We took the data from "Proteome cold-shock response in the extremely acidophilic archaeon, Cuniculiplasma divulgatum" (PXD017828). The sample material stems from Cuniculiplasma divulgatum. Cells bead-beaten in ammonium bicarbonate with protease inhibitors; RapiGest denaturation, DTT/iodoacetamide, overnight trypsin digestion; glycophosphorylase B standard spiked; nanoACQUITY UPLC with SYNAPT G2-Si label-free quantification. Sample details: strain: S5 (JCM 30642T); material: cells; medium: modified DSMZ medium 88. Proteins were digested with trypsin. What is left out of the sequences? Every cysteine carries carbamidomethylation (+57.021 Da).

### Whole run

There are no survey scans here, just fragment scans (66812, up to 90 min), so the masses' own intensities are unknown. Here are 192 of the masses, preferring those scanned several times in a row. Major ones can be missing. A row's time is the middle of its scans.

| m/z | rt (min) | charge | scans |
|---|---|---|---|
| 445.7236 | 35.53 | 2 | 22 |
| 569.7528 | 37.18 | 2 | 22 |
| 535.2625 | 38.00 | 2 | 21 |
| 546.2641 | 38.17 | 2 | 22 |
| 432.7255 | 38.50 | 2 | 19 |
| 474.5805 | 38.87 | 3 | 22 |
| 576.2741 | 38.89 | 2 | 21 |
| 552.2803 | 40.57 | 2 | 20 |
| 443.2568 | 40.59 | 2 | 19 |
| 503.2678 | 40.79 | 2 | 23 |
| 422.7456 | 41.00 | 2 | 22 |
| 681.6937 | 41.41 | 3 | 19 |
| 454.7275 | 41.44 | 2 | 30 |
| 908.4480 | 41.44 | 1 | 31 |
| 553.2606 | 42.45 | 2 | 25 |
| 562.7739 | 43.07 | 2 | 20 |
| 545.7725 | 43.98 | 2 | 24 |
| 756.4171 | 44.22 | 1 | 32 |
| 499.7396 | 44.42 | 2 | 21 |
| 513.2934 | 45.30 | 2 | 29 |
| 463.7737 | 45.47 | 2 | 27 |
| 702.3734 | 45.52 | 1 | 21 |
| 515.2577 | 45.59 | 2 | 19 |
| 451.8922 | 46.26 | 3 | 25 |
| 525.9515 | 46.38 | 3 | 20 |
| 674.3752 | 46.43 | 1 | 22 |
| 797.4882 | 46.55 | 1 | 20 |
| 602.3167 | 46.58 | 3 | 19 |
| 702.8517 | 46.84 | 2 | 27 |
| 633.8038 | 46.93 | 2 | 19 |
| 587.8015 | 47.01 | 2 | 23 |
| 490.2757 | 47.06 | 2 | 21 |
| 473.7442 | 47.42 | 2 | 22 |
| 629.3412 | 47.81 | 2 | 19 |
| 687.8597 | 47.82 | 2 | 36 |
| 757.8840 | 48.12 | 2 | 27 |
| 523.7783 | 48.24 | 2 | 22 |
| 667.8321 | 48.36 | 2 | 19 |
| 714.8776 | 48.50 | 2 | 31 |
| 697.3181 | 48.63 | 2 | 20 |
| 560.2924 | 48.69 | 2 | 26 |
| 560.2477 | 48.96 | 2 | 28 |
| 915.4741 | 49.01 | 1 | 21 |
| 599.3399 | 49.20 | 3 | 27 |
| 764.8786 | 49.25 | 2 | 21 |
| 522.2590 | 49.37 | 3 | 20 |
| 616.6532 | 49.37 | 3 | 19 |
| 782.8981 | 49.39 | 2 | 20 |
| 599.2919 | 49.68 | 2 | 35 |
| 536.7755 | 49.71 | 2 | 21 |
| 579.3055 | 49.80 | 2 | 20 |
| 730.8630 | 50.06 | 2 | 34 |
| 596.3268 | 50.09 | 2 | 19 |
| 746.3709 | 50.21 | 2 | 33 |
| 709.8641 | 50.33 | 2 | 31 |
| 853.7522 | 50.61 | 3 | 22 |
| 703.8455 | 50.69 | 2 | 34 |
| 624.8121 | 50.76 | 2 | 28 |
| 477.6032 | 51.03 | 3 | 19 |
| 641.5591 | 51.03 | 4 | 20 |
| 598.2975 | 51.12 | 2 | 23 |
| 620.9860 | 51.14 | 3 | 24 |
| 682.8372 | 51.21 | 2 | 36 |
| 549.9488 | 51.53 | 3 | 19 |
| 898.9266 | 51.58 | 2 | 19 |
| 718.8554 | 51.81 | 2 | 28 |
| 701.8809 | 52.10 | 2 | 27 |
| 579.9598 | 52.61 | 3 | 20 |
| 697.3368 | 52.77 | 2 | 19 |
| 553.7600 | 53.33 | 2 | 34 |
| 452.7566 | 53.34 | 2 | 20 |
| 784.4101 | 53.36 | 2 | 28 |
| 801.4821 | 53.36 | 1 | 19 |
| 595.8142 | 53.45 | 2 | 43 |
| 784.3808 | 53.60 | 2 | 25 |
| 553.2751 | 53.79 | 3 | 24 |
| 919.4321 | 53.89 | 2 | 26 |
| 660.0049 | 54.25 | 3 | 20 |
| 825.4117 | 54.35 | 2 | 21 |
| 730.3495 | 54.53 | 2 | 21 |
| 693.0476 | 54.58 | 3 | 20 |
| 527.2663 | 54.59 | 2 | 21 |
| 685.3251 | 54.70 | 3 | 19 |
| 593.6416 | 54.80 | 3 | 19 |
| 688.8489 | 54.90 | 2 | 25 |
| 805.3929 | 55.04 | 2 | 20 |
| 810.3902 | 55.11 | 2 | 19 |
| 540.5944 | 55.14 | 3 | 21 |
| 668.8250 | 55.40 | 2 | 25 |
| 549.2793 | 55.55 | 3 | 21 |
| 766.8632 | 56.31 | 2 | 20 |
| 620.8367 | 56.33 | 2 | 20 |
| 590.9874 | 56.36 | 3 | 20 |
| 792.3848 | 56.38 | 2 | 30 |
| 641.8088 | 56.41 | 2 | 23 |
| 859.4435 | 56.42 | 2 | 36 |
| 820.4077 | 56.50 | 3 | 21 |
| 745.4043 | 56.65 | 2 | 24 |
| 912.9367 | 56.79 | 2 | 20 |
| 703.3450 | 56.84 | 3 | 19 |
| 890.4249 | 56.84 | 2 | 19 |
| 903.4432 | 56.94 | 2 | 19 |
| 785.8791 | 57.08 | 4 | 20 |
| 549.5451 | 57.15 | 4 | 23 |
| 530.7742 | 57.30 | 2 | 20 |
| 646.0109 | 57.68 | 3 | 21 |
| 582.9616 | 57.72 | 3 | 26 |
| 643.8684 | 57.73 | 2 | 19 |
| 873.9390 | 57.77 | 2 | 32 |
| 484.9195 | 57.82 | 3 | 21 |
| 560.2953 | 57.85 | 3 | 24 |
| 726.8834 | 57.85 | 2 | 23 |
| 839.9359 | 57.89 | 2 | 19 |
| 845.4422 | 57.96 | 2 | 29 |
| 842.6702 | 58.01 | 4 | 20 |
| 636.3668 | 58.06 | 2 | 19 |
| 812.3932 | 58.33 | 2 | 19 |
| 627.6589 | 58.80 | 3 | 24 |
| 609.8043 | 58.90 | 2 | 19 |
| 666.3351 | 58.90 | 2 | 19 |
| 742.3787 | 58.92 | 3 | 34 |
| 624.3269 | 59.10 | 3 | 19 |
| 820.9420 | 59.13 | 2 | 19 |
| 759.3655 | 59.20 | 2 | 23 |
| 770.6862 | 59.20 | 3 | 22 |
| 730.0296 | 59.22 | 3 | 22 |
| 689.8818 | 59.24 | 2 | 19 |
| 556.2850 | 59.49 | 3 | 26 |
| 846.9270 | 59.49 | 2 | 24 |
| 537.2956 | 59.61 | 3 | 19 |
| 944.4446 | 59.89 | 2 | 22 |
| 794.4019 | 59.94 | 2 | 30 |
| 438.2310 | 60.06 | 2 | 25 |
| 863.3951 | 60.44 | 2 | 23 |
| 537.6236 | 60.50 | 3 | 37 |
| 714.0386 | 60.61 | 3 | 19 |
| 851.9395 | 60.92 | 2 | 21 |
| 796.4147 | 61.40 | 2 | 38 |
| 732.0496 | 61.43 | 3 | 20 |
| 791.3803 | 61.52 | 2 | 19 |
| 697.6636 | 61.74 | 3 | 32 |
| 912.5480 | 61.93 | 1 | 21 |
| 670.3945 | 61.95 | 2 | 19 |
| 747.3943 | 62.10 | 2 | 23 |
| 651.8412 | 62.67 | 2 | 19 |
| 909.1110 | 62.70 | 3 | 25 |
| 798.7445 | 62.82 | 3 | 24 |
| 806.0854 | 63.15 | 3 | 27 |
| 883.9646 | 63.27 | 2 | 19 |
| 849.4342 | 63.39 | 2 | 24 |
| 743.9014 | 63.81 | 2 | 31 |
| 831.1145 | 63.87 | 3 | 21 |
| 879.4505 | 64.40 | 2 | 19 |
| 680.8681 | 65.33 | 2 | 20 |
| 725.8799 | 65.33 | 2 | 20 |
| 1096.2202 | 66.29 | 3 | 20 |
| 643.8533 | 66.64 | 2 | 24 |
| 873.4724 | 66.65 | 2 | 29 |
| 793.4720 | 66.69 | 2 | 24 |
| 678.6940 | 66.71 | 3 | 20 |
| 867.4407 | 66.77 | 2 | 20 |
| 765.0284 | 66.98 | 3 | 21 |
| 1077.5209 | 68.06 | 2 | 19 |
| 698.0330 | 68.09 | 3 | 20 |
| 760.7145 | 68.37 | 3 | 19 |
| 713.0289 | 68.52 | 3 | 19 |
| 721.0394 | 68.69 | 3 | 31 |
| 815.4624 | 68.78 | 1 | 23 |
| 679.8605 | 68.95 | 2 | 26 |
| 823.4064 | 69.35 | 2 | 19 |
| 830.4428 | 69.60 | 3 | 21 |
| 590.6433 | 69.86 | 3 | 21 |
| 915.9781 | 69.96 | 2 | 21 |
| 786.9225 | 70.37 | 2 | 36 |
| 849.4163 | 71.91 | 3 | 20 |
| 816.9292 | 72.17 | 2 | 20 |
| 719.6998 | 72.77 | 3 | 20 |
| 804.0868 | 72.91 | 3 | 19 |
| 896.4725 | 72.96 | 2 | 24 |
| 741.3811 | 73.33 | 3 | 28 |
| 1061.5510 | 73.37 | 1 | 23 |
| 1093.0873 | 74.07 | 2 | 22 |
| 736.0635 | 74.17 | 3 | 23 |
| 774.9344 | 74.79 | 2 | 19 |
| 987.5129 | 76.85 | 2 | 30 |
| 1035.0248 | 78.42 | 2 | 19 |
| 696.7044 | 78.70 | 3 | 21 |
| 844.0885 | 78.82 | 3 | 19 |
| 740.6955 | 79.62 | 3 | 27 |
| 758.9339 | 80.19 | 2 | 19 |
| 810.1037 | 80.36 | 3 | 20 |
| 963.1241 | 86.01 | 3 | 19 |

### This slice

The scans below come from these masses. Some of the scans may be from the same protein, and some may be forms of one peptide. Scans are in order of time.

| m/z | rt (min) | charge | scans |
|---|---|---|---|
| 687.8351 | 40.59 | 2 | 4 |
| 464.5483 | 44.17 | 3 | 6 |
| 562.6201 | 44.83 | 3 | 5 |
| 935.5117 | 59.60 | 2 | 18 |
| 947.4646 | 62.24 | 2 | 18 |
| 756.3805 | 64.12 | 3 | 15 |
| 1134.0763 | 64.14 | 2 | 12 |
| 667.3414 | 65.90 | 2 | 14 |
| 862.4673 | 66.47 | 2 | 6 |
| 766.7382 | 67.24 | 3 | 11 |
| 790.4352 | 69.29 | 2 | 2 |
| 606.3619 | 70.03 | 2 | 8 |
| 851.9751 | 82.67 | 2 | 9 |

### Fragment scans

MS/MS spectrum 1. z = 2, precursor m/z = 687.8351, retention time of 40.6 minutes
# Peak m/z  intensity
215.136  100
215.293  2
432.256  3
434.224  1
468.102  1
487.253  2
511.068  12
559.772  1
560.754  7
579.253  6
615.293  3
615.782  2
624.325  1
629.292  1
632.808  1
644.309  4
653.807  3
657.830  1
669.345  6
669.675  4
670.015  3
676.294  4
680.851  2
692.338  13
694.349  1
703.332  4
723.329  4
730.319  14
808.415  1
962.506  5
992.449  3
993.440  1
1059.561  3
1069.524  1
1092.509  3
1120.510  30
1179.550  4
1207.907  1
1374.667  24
Possible identities:
  AEDPPLQQTGYR [low]
From: Nickel import system ATP-binding protein NikD (CSP5_0340, A0A1N5SSI7), if the peptide is right
Ion assignments: 1374.667: precursor | 962.506: y8 | 1059.561: y9

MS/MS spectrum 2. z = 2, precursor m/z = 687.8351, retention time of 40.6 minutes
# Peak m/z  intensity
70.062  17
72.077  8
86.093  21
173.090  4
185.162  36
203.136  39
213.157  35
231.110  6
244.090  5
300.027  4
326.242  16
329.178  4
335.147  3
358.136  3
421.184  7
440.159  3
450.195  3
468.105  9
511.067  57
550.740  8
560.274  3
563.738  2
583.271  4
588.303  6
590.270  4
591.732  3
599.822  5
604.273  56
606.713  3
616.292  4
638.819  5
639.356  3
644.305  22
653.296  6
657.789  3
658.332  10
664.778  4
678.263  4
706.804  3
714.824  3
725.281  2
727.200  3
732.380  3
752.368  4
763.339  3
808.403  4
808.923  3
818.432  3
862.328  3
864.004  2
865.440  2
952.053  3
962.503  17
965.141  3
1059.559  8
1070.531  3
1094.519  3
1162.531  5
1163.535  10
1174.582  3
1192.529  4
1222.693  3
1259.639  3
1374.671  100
Possible identities:
  AEDPPLQQTGYR [fairly high]
From: Nickel import system ATP-binding protein NikD (CSP5_0340, A0A1N5SSI7)
Ion assignments: 962.503: y8 | 1059.559: y9 | 752.368: y6 | 173.090: a2 | 1174.582: y10 | 865.440: y7

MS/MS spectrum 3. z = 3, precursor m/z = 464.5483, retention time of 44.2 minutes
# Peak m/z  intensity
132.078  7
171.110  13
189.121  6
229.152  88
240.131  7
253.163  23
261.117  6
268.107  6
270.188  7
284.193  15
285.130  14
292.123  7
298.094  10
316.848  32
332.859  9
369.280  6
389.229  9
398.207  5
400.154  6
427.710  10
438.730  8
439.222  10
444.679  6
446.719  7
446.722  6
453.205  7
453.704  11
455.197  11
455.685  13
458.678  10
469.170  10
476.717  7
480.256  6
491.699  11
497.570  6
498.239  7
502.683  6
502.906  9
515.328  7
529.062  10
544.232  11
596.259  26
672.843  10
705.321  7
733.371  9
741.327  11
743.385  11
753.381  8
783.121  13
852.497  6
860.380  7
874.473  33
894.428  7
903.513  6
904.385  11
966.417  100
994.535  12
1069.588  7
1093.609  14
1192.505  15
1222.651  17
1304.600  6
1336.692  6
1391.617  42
Possible identities:
  SLCHFDQIDEK [fairly high]
From: Nickel import system ATP-binding protein NikD (CSP5_0340, A0A1N5SSI7)
Ion assignments: 1391.617: precursor | 596.259: y9++ | 894.428: y7 | 1304.600: y10 | 444.679: b7++

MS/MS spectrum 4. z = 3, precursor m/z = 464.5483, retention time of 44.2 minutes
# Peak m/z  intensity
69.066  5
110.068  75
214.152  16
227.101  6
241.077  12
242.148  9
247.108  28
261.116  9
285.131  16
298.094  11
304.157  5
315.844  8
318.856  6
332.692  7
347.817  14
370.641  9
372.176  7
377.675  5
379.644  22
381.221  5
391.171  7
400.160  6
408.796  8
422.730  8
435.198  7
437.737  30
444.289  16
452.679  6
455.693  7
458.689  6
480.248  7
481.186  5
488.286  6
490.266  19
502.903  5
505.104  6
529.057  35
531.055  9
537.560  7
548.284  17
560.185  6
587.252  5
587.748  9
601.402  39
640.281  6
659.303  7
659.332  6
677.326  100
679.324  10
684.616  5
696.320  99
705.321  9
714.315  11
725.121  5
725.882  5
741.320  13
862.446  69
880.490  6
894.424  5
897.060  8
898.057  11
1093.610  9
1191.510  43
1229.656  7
Possible identities:
  SLCHFDQIDEK [low]
From: Nickel import system ATP-binding protein NikD (CSP5_0340, A0A1N5SSI7), if the peptide is right
Ion assignments: 696.320: precursor++ | 1191.510: y9 | 587.748: y9-NH3++ | 894.424: y7 | 587.252: y9-H2O++

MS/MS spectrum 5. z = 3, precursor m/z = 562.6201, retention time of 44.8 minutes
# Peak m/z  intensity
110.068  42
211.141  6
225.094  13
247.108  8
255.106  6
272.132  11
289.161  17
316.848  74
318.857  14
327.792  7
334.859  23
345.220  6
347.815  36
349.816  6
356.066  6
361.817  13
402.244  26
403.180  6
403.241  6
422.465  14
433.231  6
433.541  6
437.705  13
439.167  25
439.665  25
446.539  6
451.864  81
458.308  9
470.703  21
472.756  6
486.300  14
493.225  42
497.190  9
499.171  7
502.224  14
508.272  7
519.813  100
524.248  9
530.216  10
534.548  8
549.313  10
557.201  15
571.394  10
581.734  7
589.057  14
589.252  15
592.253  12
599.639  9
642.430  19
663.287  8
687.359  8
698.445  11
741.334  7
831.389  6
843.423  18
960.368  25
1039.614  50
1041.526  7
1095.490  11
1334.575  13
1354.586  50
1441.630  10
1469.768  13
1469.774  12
Possible identities:
  SEETIRDPLHPYTK [fairly high]
From: Nickel import system ATP-binding protein NikD (CSP5_0340, A0A1N5SSI7)
Ion assignments: 843.423: precursor++ | 1469.774: y12 | 508.272: y4 | 1041.526: b9 | 831.389: b7

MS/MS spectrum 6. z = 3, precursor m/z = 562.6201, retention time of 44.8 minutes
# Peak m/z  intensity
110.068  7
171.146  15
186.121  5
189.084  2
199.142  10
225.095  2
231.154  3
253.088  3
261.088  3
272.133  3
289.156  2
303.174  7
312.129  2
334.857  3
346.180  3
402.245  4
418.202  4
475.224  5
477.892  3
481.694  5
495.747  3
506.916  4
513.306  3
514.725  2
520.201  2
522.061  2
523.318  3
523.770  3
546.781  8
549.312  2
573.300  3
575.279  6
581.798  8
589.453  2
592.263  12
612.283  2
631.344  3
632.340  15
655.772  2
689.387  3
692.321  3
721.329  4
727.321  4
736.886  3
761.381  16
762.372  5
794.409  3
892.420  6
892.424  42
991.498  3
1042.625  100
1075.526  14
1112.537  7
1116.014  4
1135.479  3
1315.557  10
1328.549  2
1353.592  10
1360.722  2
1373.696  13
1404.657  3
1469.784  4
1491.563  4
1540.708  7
Possible identities:
  SEETIRDPLHPYTK [low]
  NPVRASEIGESRNEK [very low]
The evidence is split between these peptides.
From: Nickel import system ATP-binding protein NikD (CSP5_0340, A0A1N5SSI7), if the peptide is right
Ion assignments (best match): 761.381: b13-H2O++ | 1469.784: y12 | 189.084: a2

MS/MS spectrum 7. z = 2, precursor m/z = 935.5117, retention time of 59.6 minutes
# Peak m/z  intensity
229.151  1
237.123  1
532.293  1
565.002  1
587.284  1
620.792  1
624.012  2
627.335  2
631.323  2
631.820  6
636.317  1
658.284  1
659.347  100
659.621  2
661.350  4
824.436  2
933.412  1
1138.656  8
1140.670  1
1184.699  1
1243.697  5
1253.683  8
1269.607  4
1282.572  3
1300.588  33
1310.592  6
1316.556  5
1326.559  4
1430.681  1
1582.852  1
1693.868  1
Possible identities:
  VVIADEPTTGLDVITQAK [low]
From: Nickel import system ATP-binding protein NikD (CSP5_0340, A0A1N5SSI7), if the peptide is right
Ion assignments: 1243.697: y12 | 627.335: b6

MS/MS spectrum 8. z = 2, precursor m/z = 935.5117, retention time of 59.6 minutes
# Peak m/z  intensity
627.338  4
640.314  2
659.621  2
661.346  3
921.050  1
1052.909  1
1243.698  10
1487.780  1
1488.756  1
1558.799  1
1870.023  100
Possible identities:
  VVIADEPTTGLDVITQAK [low]
From: Nickel import system ATP-binding protein NikD (CSP5_0340, A0A1N5SSI7), if the peptide is right
Ion assignments: 1870.023: precursor | 1243.698: y12 | 627.338: b6 | 1487.780: y14 | 1558.799: y15

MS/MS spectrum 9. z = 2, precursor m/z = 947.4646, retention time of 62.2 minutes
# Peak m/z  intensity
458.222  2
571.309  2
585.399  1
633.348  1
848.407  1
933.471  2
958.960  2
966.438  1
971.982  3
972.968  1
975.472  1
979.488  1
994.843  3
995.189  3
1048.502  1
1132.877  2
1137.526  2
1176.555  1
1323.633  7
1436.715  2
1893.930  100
Possible identities:
  ESQLIFQDPYDSINPK [fairly high]
From: Nickel import system ATP-binding protein NikD (CSP5_0340, A0A1N5SSI7)
Ion assignments: 1893.930: precursor | 1323.633: y11 | 571.309: b5 | 458.222: b4 | 933.471: y8 | 1436.715: y12 | 1048.502: y9 | 1176.555: y10

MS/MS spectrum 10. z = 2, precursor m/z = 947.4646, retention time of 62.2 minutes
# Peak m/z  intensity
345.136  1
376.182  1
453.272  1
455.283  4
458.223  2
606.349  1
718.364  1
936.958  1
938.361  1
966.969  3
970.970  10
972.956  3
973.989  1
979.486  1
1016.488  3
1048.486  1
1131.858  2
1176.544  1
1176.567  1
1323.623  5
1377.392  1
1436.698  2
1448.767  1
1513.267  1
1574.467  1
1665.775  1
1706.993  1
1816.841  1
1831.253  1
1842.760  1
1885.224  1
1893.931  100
The same precursor as scan 9 and at about the same time. Shared peaks include that scan's b4, y9, y10, y11 and y12.
Possible identities:
  ESQLIFQDPYDSINPK [fairly high]
From: Nickel import system ATP-binding protein NikD (CSP5_0340, A0A1N5SSI7)
Ion assignments: 1323.623: y11 | 1436.698: y12 | 458.223: b4 | 345.136: b3 | 1048.486: y9 | 1176.544: y10 | 718.364: b6

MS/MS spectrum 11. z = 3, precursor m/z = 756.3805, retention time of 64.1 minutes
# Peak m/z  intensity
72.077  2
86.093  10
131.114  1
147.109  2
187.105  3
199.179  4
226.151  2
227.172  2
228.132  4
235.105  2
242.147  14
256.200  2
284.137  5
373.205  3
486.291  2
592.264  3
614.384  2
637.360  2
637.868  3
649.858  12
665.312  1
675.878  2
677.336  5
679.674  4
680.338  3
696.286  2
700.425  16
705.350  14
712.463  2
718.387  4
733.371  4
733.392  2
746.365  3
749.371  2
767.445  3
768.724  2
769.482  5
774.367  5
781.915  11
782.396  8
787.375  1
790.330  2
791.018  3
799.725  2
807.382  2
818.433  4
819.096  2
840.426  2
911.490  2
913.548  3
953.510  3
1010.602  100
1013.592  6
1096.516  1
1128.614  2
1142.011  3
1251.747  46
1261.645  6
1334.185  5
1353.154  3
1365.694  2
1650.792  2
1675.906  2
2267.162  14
Possible identities:
  YADELLPDPNAGNQPVLLEAK [fairly high]
From: Nickel import system ATP-binding protein NikD (CSP5_0340, A0A1N5SSI7)
Ion assignments: 2267.162: precursor | 705.350: b6 | 781.915: y15++ | 769.482: y7 | 592.264: b5 | 235.105: b2 | 675.878: y13++ | 733.392: y14++ | 1675.906: y16

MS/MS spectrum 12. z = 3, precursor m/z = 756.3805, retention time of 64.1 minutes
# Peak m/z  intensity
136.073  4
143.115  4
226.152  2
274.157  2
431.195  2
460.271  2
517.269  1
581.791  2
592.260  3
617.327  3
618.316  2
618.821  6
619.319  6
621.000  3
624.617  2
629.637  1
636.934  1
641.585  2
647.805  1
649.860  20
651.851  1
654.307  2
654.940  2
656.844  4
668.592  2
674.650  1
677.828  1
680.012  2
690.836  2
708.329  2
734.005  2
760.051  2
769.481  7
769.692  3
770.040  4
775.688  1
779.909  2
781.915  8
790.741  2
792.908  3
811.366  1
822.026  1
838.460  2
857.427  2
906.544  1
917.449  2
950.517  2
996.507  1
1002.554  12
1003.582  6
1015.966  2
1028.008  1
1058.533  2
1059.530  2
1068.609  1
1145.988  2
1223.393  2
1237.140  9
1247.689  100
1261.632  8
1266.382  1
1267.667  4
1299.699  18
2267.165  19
The same precursor as scan 11 and at about the same time. Shared peaks include scan 11's b5, y7 and y15++.
Possible identities:
  YADELLPDPNAGNQPVLLEAK [fairly high]
From: Nickel import system ATP-binding protein NikD (CSP5_0340, A0A1N5SSI7)
Ion assignments: 2267.165: precursor | 781.915: y15++ | 769.481: y7 | 592.260: b5 | 838.460: y16++ | 460.271: y4 | 950.517: y18-H2O++ | 1068.609: y10

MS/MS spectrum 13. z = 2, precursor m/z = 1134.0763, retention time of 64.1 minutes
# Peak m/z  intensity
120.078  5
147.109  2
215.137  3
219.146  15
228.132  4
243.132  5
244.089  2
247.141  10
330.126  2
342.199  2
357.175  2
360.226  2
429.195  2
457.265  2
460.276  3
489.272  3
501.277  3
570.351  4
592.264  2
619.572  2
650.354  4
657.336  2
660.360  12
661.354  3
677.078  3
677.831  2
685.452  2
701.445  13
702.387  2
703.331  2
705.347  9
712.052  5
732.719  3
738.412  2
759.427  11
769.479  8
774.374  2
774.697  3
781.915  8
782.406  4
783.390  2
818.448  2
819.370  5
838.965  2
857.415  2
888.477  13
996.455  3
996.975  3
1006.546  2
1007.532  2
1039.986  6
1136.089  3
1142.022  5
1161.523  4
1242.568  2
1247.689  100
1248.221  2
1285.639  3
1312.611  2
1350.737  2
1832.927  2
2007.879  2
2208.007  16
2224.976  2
The same neutral mass as scan 11, at another charge and at about the same time. Recurring here: scan 11's b5, b6, y7 and y15++.
Possible identities:
  YADELLPDPNAGNQPVLLEAK [fairly high]
From: Nickel import system ATP-binding protein NikD (CSP5_0340, A0A1N5SSI7)
Ion assignments: 705.347: b6 | 781.915: y15++ | 769.479: y7 | 996.455: b9-H2O | 460.276: y4 | 1350.737: y13 | 592.264: b5

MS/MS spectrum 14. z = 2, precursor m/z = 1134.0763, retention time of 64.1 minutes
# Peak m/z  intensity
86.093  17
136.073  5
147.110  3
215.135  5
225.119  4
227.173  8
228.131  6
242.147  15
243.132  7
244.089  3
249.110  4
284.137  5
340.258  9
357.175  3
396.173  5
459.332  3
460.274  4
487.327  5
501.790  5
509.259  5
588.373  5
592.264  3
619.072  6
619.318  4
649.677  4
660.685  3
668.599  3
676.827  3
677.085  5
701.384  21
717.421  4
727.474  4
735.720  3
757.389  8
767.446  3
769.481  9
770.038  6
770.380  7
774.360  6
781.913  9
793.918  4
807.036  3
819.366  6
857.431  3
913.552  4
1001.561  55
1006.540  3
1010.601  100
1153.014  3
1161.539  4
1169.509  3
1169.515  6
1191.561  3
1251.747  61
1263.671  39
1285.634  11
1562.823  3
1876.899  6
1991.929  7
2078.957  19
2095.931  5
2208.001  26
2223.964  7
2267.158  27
The same precursor as scan 13 and at about the same time. Shared peaks include that scan's b5, y4, y7 and y15++.
Possible identities:
  YADELLPDPNAGNQPVLLEAK [low]
From: Nickel import system ATP-binding protein NikD (CSP5_0340, A0A1N5SSI7), if the peptide is right
Ion assignments: 2267.158: precursor | 769.481: y7 | 781.913: y15++ | 136.073: imm. Y | 460.274: y4 | 592.264: b5 | 1562.823: y15

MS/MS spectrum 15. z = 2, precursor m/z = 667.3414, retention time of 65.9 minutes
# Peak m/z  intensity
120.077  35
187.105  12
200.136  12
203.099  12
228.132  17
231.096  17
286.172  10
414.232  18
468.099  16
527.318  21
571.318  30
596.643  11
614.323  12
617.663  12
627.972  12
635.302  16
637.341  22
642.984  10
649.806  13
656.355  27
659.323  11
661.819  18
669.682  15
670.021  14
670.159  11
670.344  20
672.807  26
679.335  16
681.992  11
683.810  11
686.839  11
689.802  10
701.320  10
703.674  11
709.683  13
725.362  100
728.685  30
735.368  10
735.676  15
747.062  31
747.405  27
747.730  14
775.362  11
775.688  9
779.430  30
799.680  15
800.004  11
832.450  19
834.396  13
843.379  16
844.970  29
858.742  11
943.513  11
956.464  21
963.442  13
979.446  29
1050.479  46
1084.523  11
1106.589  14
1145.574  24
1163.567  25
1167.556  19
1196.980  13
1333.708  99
Possible identities: none found

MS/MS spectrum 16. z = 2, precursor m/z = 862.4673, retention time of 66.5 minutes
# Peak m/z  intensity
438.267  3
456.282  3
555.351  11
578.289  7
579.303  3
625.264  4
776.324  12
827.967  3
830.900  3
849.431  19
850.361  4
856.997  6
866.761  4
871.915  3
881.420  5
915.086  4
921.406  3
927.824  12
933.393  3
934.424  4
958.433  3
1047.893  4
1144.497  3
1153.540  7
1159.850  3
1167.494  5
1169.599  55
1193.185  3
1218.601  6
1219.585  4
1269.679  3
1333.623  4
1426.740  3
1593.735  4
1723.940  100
Possible identities:
  ALISAVPSLNPDWVNK [low]
From: Nickel import system ATP-binding protein NikD (CSP5_0340, A0A1N5SSI7), if the peptide is right
Ion assignments: 1723.940: precursor | 1169.599: y10 | 555.351: b6 | 456.282: b5 | 1426.740: y13 | 438.267: b5-H2O

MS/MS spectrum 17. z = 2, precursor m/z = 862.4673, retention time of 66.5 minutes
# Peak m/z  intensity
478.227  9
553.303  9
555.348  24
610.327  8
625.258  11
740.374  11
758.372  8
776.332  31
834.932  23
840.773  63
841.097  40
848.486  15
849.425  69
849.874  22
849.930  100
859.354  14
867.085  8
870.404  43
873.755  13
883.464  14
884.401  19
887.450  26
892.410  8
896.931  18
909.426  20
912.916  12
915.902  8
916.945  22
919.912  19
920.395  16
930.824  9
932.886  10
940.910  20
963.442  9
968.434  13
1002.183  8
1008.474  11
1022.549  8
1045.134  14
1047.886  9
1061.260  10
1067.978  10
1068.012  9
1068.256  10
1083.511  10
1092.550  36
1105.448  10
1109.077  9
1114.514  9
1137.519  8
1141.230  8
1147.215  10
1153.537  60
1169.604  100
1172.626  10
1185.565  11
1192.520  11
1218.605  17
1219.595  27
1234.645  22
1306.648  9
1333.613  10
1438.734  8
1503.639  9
Possible identities:
  ALISAVPSLNPDWVNK [low]
From: Nickel import system ATP-binding protein NikD (CSP5_0340, A0A1N5SSI7), if the peptide is right
Ion assignments: 1169.604: y10 | 555.348: b6 | 740.374: y6-H2O | 758.372: y6

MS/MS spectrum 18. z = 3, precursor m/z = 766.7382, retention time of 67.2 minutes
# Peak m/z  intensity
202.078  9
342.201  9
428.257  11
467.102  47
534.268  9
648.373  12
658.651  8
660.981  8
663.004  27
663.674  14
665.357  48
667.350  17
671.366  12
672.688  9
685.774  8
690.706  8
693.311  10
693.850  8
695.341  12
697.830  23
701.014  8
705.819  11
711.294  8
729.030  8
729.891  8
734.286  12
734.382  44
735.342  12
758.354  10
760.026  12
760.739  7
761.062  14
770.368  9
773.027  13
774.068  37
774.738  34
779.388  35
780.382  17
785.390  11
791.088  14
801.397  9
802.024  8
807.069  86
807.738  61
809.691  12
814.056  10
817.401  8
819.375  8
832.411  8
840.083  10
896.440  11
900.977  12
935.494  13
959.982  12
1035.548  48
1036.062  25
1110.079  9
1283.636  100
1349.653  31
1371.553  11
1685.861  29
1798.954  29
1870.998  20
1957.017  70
Possible identities:
  EVLSALDIANLRPPENYVER [fairly high]
From: Nickel import system ATP-binding protein NikD (CSP5_0340, A0A1N5SSI7)
Ion assignments: 1957.017: y17 | 1035.548: y18++ | 1685.861: y14 | 1798.954: y15 | 761.062: precursor-NH3+++ | 935.494: y16++ | 648.373: b12++ | 342.201: b3 | 690.706: y18+++ | 693.850: y11++ | 760.739: precursor-H2O+++

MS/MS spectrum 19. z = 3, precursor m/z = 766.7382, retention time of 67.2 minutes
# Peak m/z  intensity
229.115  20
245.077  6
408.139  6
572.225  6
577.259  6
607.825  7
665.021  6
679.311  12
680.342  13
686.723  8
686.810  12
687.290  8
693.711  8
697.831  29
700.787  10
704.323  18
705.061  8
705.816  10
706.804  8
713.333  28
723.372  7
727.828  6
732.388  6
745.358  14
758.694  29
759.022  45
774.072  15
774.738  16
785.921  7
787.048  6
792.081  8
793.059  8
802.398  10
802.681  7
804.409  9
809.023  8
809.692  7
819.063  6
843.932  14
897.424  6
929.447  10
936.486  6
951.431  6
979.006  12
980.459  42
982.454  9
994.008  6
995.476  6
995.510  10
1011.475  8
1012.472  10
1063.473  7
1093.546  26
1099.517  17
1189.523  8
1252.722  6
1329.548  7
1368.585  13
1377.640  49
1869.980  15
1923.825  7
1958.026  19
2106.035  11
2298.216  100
Possible identities:
  EVLSALDIANLRPPENYVER [fairly high]
From: Nickel import system ATP-binding protein NikD (CSP5_0340, A0A1N5SSI7)
Ion assignments: 2298.216: precursor | 229.115: b2 | 1869.980: y16 | 680.342: y5 | 979.006: y17++ | 785.921: y13++

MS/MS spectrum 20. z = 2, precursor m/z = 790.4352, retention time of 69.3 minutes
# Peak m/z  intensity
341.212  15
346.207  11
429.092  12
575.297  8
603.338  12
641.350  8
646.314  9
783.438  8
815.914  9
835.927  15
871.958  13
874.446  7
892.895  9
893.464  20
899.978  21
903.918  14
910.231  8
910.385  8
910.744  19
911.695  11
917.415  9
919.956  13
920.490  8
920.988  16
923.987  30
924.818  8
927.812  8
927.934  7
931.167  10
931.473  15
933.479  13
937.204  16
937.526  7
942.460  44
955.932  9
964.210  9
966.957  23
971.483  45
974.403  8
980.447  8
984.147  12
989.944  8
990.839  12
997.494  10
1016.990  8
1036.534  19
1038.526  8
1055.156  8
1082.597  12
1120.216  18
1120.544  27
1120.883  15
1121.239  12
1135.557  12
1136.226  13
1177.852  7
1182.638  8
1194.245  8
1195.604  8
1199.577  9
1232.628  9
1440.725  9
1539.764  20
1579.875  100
Possible identities:
  GLDIVGEIGSAINPPK [low]
From: Nickel import system ATP-binding protein NikD (CSP5_0340, A0A1N5SSI7), if the peptide is right
Ion assignments: 1579.875: precursor | 341.212: y3 | 1082.597: y11 | 783.438: y8

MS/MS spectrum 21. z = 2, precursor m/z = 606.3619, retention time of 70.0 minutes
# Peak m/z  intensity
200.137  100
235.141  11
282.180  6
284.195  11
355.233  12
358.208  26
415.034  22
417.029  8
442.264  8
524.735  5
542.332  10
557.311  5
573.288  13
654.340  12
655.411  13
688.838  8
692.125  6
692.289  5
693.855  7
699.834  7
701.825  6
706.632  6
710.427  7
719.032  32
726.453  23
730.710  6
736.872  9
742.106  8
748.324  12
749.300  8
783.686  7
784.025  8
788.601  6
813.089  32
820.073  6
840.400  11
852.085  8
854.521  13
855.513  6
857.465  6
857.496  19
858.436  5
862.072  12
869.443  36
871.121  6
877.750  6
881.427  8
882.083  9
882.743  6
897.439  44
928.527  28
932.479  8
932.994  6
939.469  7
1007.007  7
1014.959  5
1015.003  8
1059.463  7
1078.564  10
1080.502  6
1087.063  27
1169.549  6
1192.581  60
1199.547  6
Possible identities:
  GIIAMALALNPK [high]
From: Nickel import system ATP-binding protein NikD (CSP5_0340, A0A1N5SSI7)
Ion assignments: 928.527: y9 | 358.208: y3 | 726.453: y7 | 857.496: y8 | 655.411: y6 | 854.521: b9 | 355.233: b4 | 284.195: b3 | 542.332: y5 | 557.311: b6

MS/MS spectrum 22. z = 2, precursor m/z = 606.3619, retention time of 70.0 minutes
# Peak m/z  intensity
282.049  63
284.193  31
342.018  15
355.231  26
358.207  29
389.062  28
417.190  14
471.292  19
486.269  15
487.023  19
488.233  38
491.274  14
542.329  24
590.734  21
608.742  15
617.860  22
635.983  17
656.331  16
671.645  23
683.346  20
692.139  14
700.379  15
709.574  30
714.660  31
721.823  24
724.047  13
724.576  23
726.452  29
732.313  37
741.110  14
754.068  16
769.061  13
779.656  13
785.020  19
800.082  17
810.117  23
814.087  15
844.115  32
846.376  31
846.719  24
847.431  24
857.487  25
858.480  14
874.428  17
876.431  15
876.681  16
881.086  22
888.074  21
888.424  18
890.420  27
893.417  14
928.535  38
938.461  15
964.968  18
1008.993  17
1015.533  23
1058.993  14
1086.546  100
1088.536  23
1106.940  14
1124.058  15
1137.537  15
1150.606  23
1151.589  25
The same precursor as scan 21 and at about the same time. The peaks in common include scan 21's b3, b4, y3, y5, y7, y8 and y9.
Possible identities:
  GIIAMALALNPK [high]
From: Nickel import system ATP-binding protein NikD (CSP5_0340, A0A1N5SSI7)
Ion assignments: 928.535: y9 | 284.193: b3 | 726.452: y7 | 358.207: y3 | 355.231: b4 | 857.487: y8 | 542.329: y5 | 471.292: y4 | 486.269: b5

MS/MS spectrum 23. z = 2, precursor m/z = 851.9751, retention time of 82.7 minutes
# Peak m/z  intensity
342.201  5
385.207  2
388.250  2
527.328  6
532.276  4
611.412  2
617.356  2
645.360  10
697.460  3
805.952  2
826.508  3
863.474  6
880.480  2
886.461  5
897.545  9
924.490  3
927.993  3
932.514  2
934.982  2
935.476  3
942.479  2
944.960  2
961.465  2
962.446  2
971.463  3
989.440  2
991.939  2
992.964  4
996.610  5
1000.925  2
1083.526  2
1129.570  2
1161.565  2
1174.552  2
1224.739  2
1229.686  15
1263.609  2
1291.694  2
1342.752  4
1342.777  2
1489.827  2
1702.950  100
Possible identities:
  MSIFDIVAEPLVIQK [fairly high]
From: Nickel import system ATP-binding protein NikD (CSP5_0340, A0A1N5SSI7)
Ion assignments: 1702.950: precursor | 897.545: y8 | 996.610: y9 | 826.508: y7 | 697.460: y6 | 388.250: y3 | 1224.739: y11

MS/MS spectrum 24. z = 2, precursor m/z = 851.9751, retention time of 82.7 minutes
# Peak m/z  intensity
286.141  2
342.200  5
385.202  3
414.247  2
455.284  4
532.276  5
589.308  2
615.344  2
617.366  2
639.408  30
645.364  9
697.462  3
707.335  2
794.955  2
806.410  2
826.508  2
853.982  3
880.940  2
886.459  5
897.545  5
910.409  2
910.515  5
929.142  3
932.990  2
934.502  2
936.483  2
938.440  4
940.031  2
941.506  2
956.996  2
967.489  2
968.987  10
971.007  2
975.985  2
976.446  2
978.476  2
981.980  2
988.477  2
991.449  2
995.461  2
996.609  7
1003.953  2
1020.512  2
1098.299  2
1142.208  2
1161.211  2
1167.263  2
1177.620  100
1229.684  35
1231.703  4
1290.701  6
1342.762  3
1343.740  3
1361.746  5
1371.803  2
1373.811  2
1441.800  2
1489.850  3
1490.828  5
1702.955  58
Same precursor as scan 23 and at about the same time. Recurring here: that scan's y6, y7, y8 and y9.
Possible identities:
  MSIFDIVAEPLVIQK [fairly high]
From: Nickel import system ATP-binding protein NikD (CSP5_0340, A0A1N5SSI7)
Ion assignments: 1702.955: precursor | 996.609: y9 | 897.545: y8 | 697.462: y6 | 806.410: b7 | 988.477: b9-H2O | 1371.803: y12 | 707.335: b6 | 826.508: y7

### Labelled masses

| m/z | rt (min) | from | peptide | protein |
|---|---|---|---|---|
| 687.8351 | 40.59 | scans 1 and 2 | AEDPPLQQTGYR | Nickel import system ATP-binding protein NikD (A0A1N5SSI7) |
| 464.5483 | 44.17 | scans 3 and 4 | SLCHFDQIDEK | Nickel import system ATP-binding protein NikD (A0A1N5SSI7) |
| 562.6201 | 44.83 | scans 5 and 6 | SEETIRDPLHPYTK | Nickel import system ATP-binding protein NikD (A0A1N5SSI7) |
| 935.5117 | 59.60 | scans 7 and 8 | VVIADEPTTGLDVITQAK (uncertain) | Nickel import system ATP-binding protein NikD (A0A1N5SSI7), if the peptide is right |
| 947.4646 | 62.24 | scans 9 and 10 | ESQLIFQDPYDSINPK | Nickel import system ATP-binding protein NikD (A0A1N5SSI7) |
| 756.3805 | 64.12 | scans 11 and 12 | YADELLPDPNAGNQPVLLEAK | Nickel import system ATP-binding protein NikD (A0A1N5SSI7) |
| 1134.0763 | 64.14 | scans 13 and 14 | YADELLPDPNAGNQPVLLEAK | Nickel import system ATP-binding protein NikD (A0A1N5SSI7) |
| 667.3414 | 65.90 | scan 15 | unknown | - |
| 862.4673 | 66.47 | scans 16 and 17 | ALISAVPSLNPDWVNK (uncertain) | Nickel import system ATP-binding protein NikD (A0A1N5SSI7), if the peptide is right |
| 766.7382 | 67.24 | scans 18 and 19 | EVLSALDIANLRPPENYVER | Nickel import system ATP-binding protein NikD (A0A1N5SSI7) |
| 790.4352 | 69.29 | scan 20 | GLDIVGEIGSAINPPK (uncertain) | Nickel import system ATP-binding protein NikD (A0A1N5SSI7), if the peptide is right |
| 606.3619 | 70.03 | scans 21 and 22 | GIIAMALALNPK | Nickel import system ATP-binding protein NikD (A0A1N5SSI7) |
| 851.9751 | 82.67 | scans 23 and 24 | MSIFDIVAEPLVIQK | Nickel import system ATP-binding protein NikD (A0A1N5SSI7) |

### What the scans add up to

- Scans 2, 3, 5, 9, 10, 11, 12, 13, 18, 19, 21, 22, 23 and 24: 8 peptides of Nickel import system ATP-binding protein NikD (CSP5_0340, A0A1N5SSI7). These scans cover residues 248-259, 400-410, 418-438, 566-596, 623-642, 731-744 and 793-804 of its 835 residues. Scans 1, 4, 6, 7, 8, 14, 16, 17 and 20 may belong here too.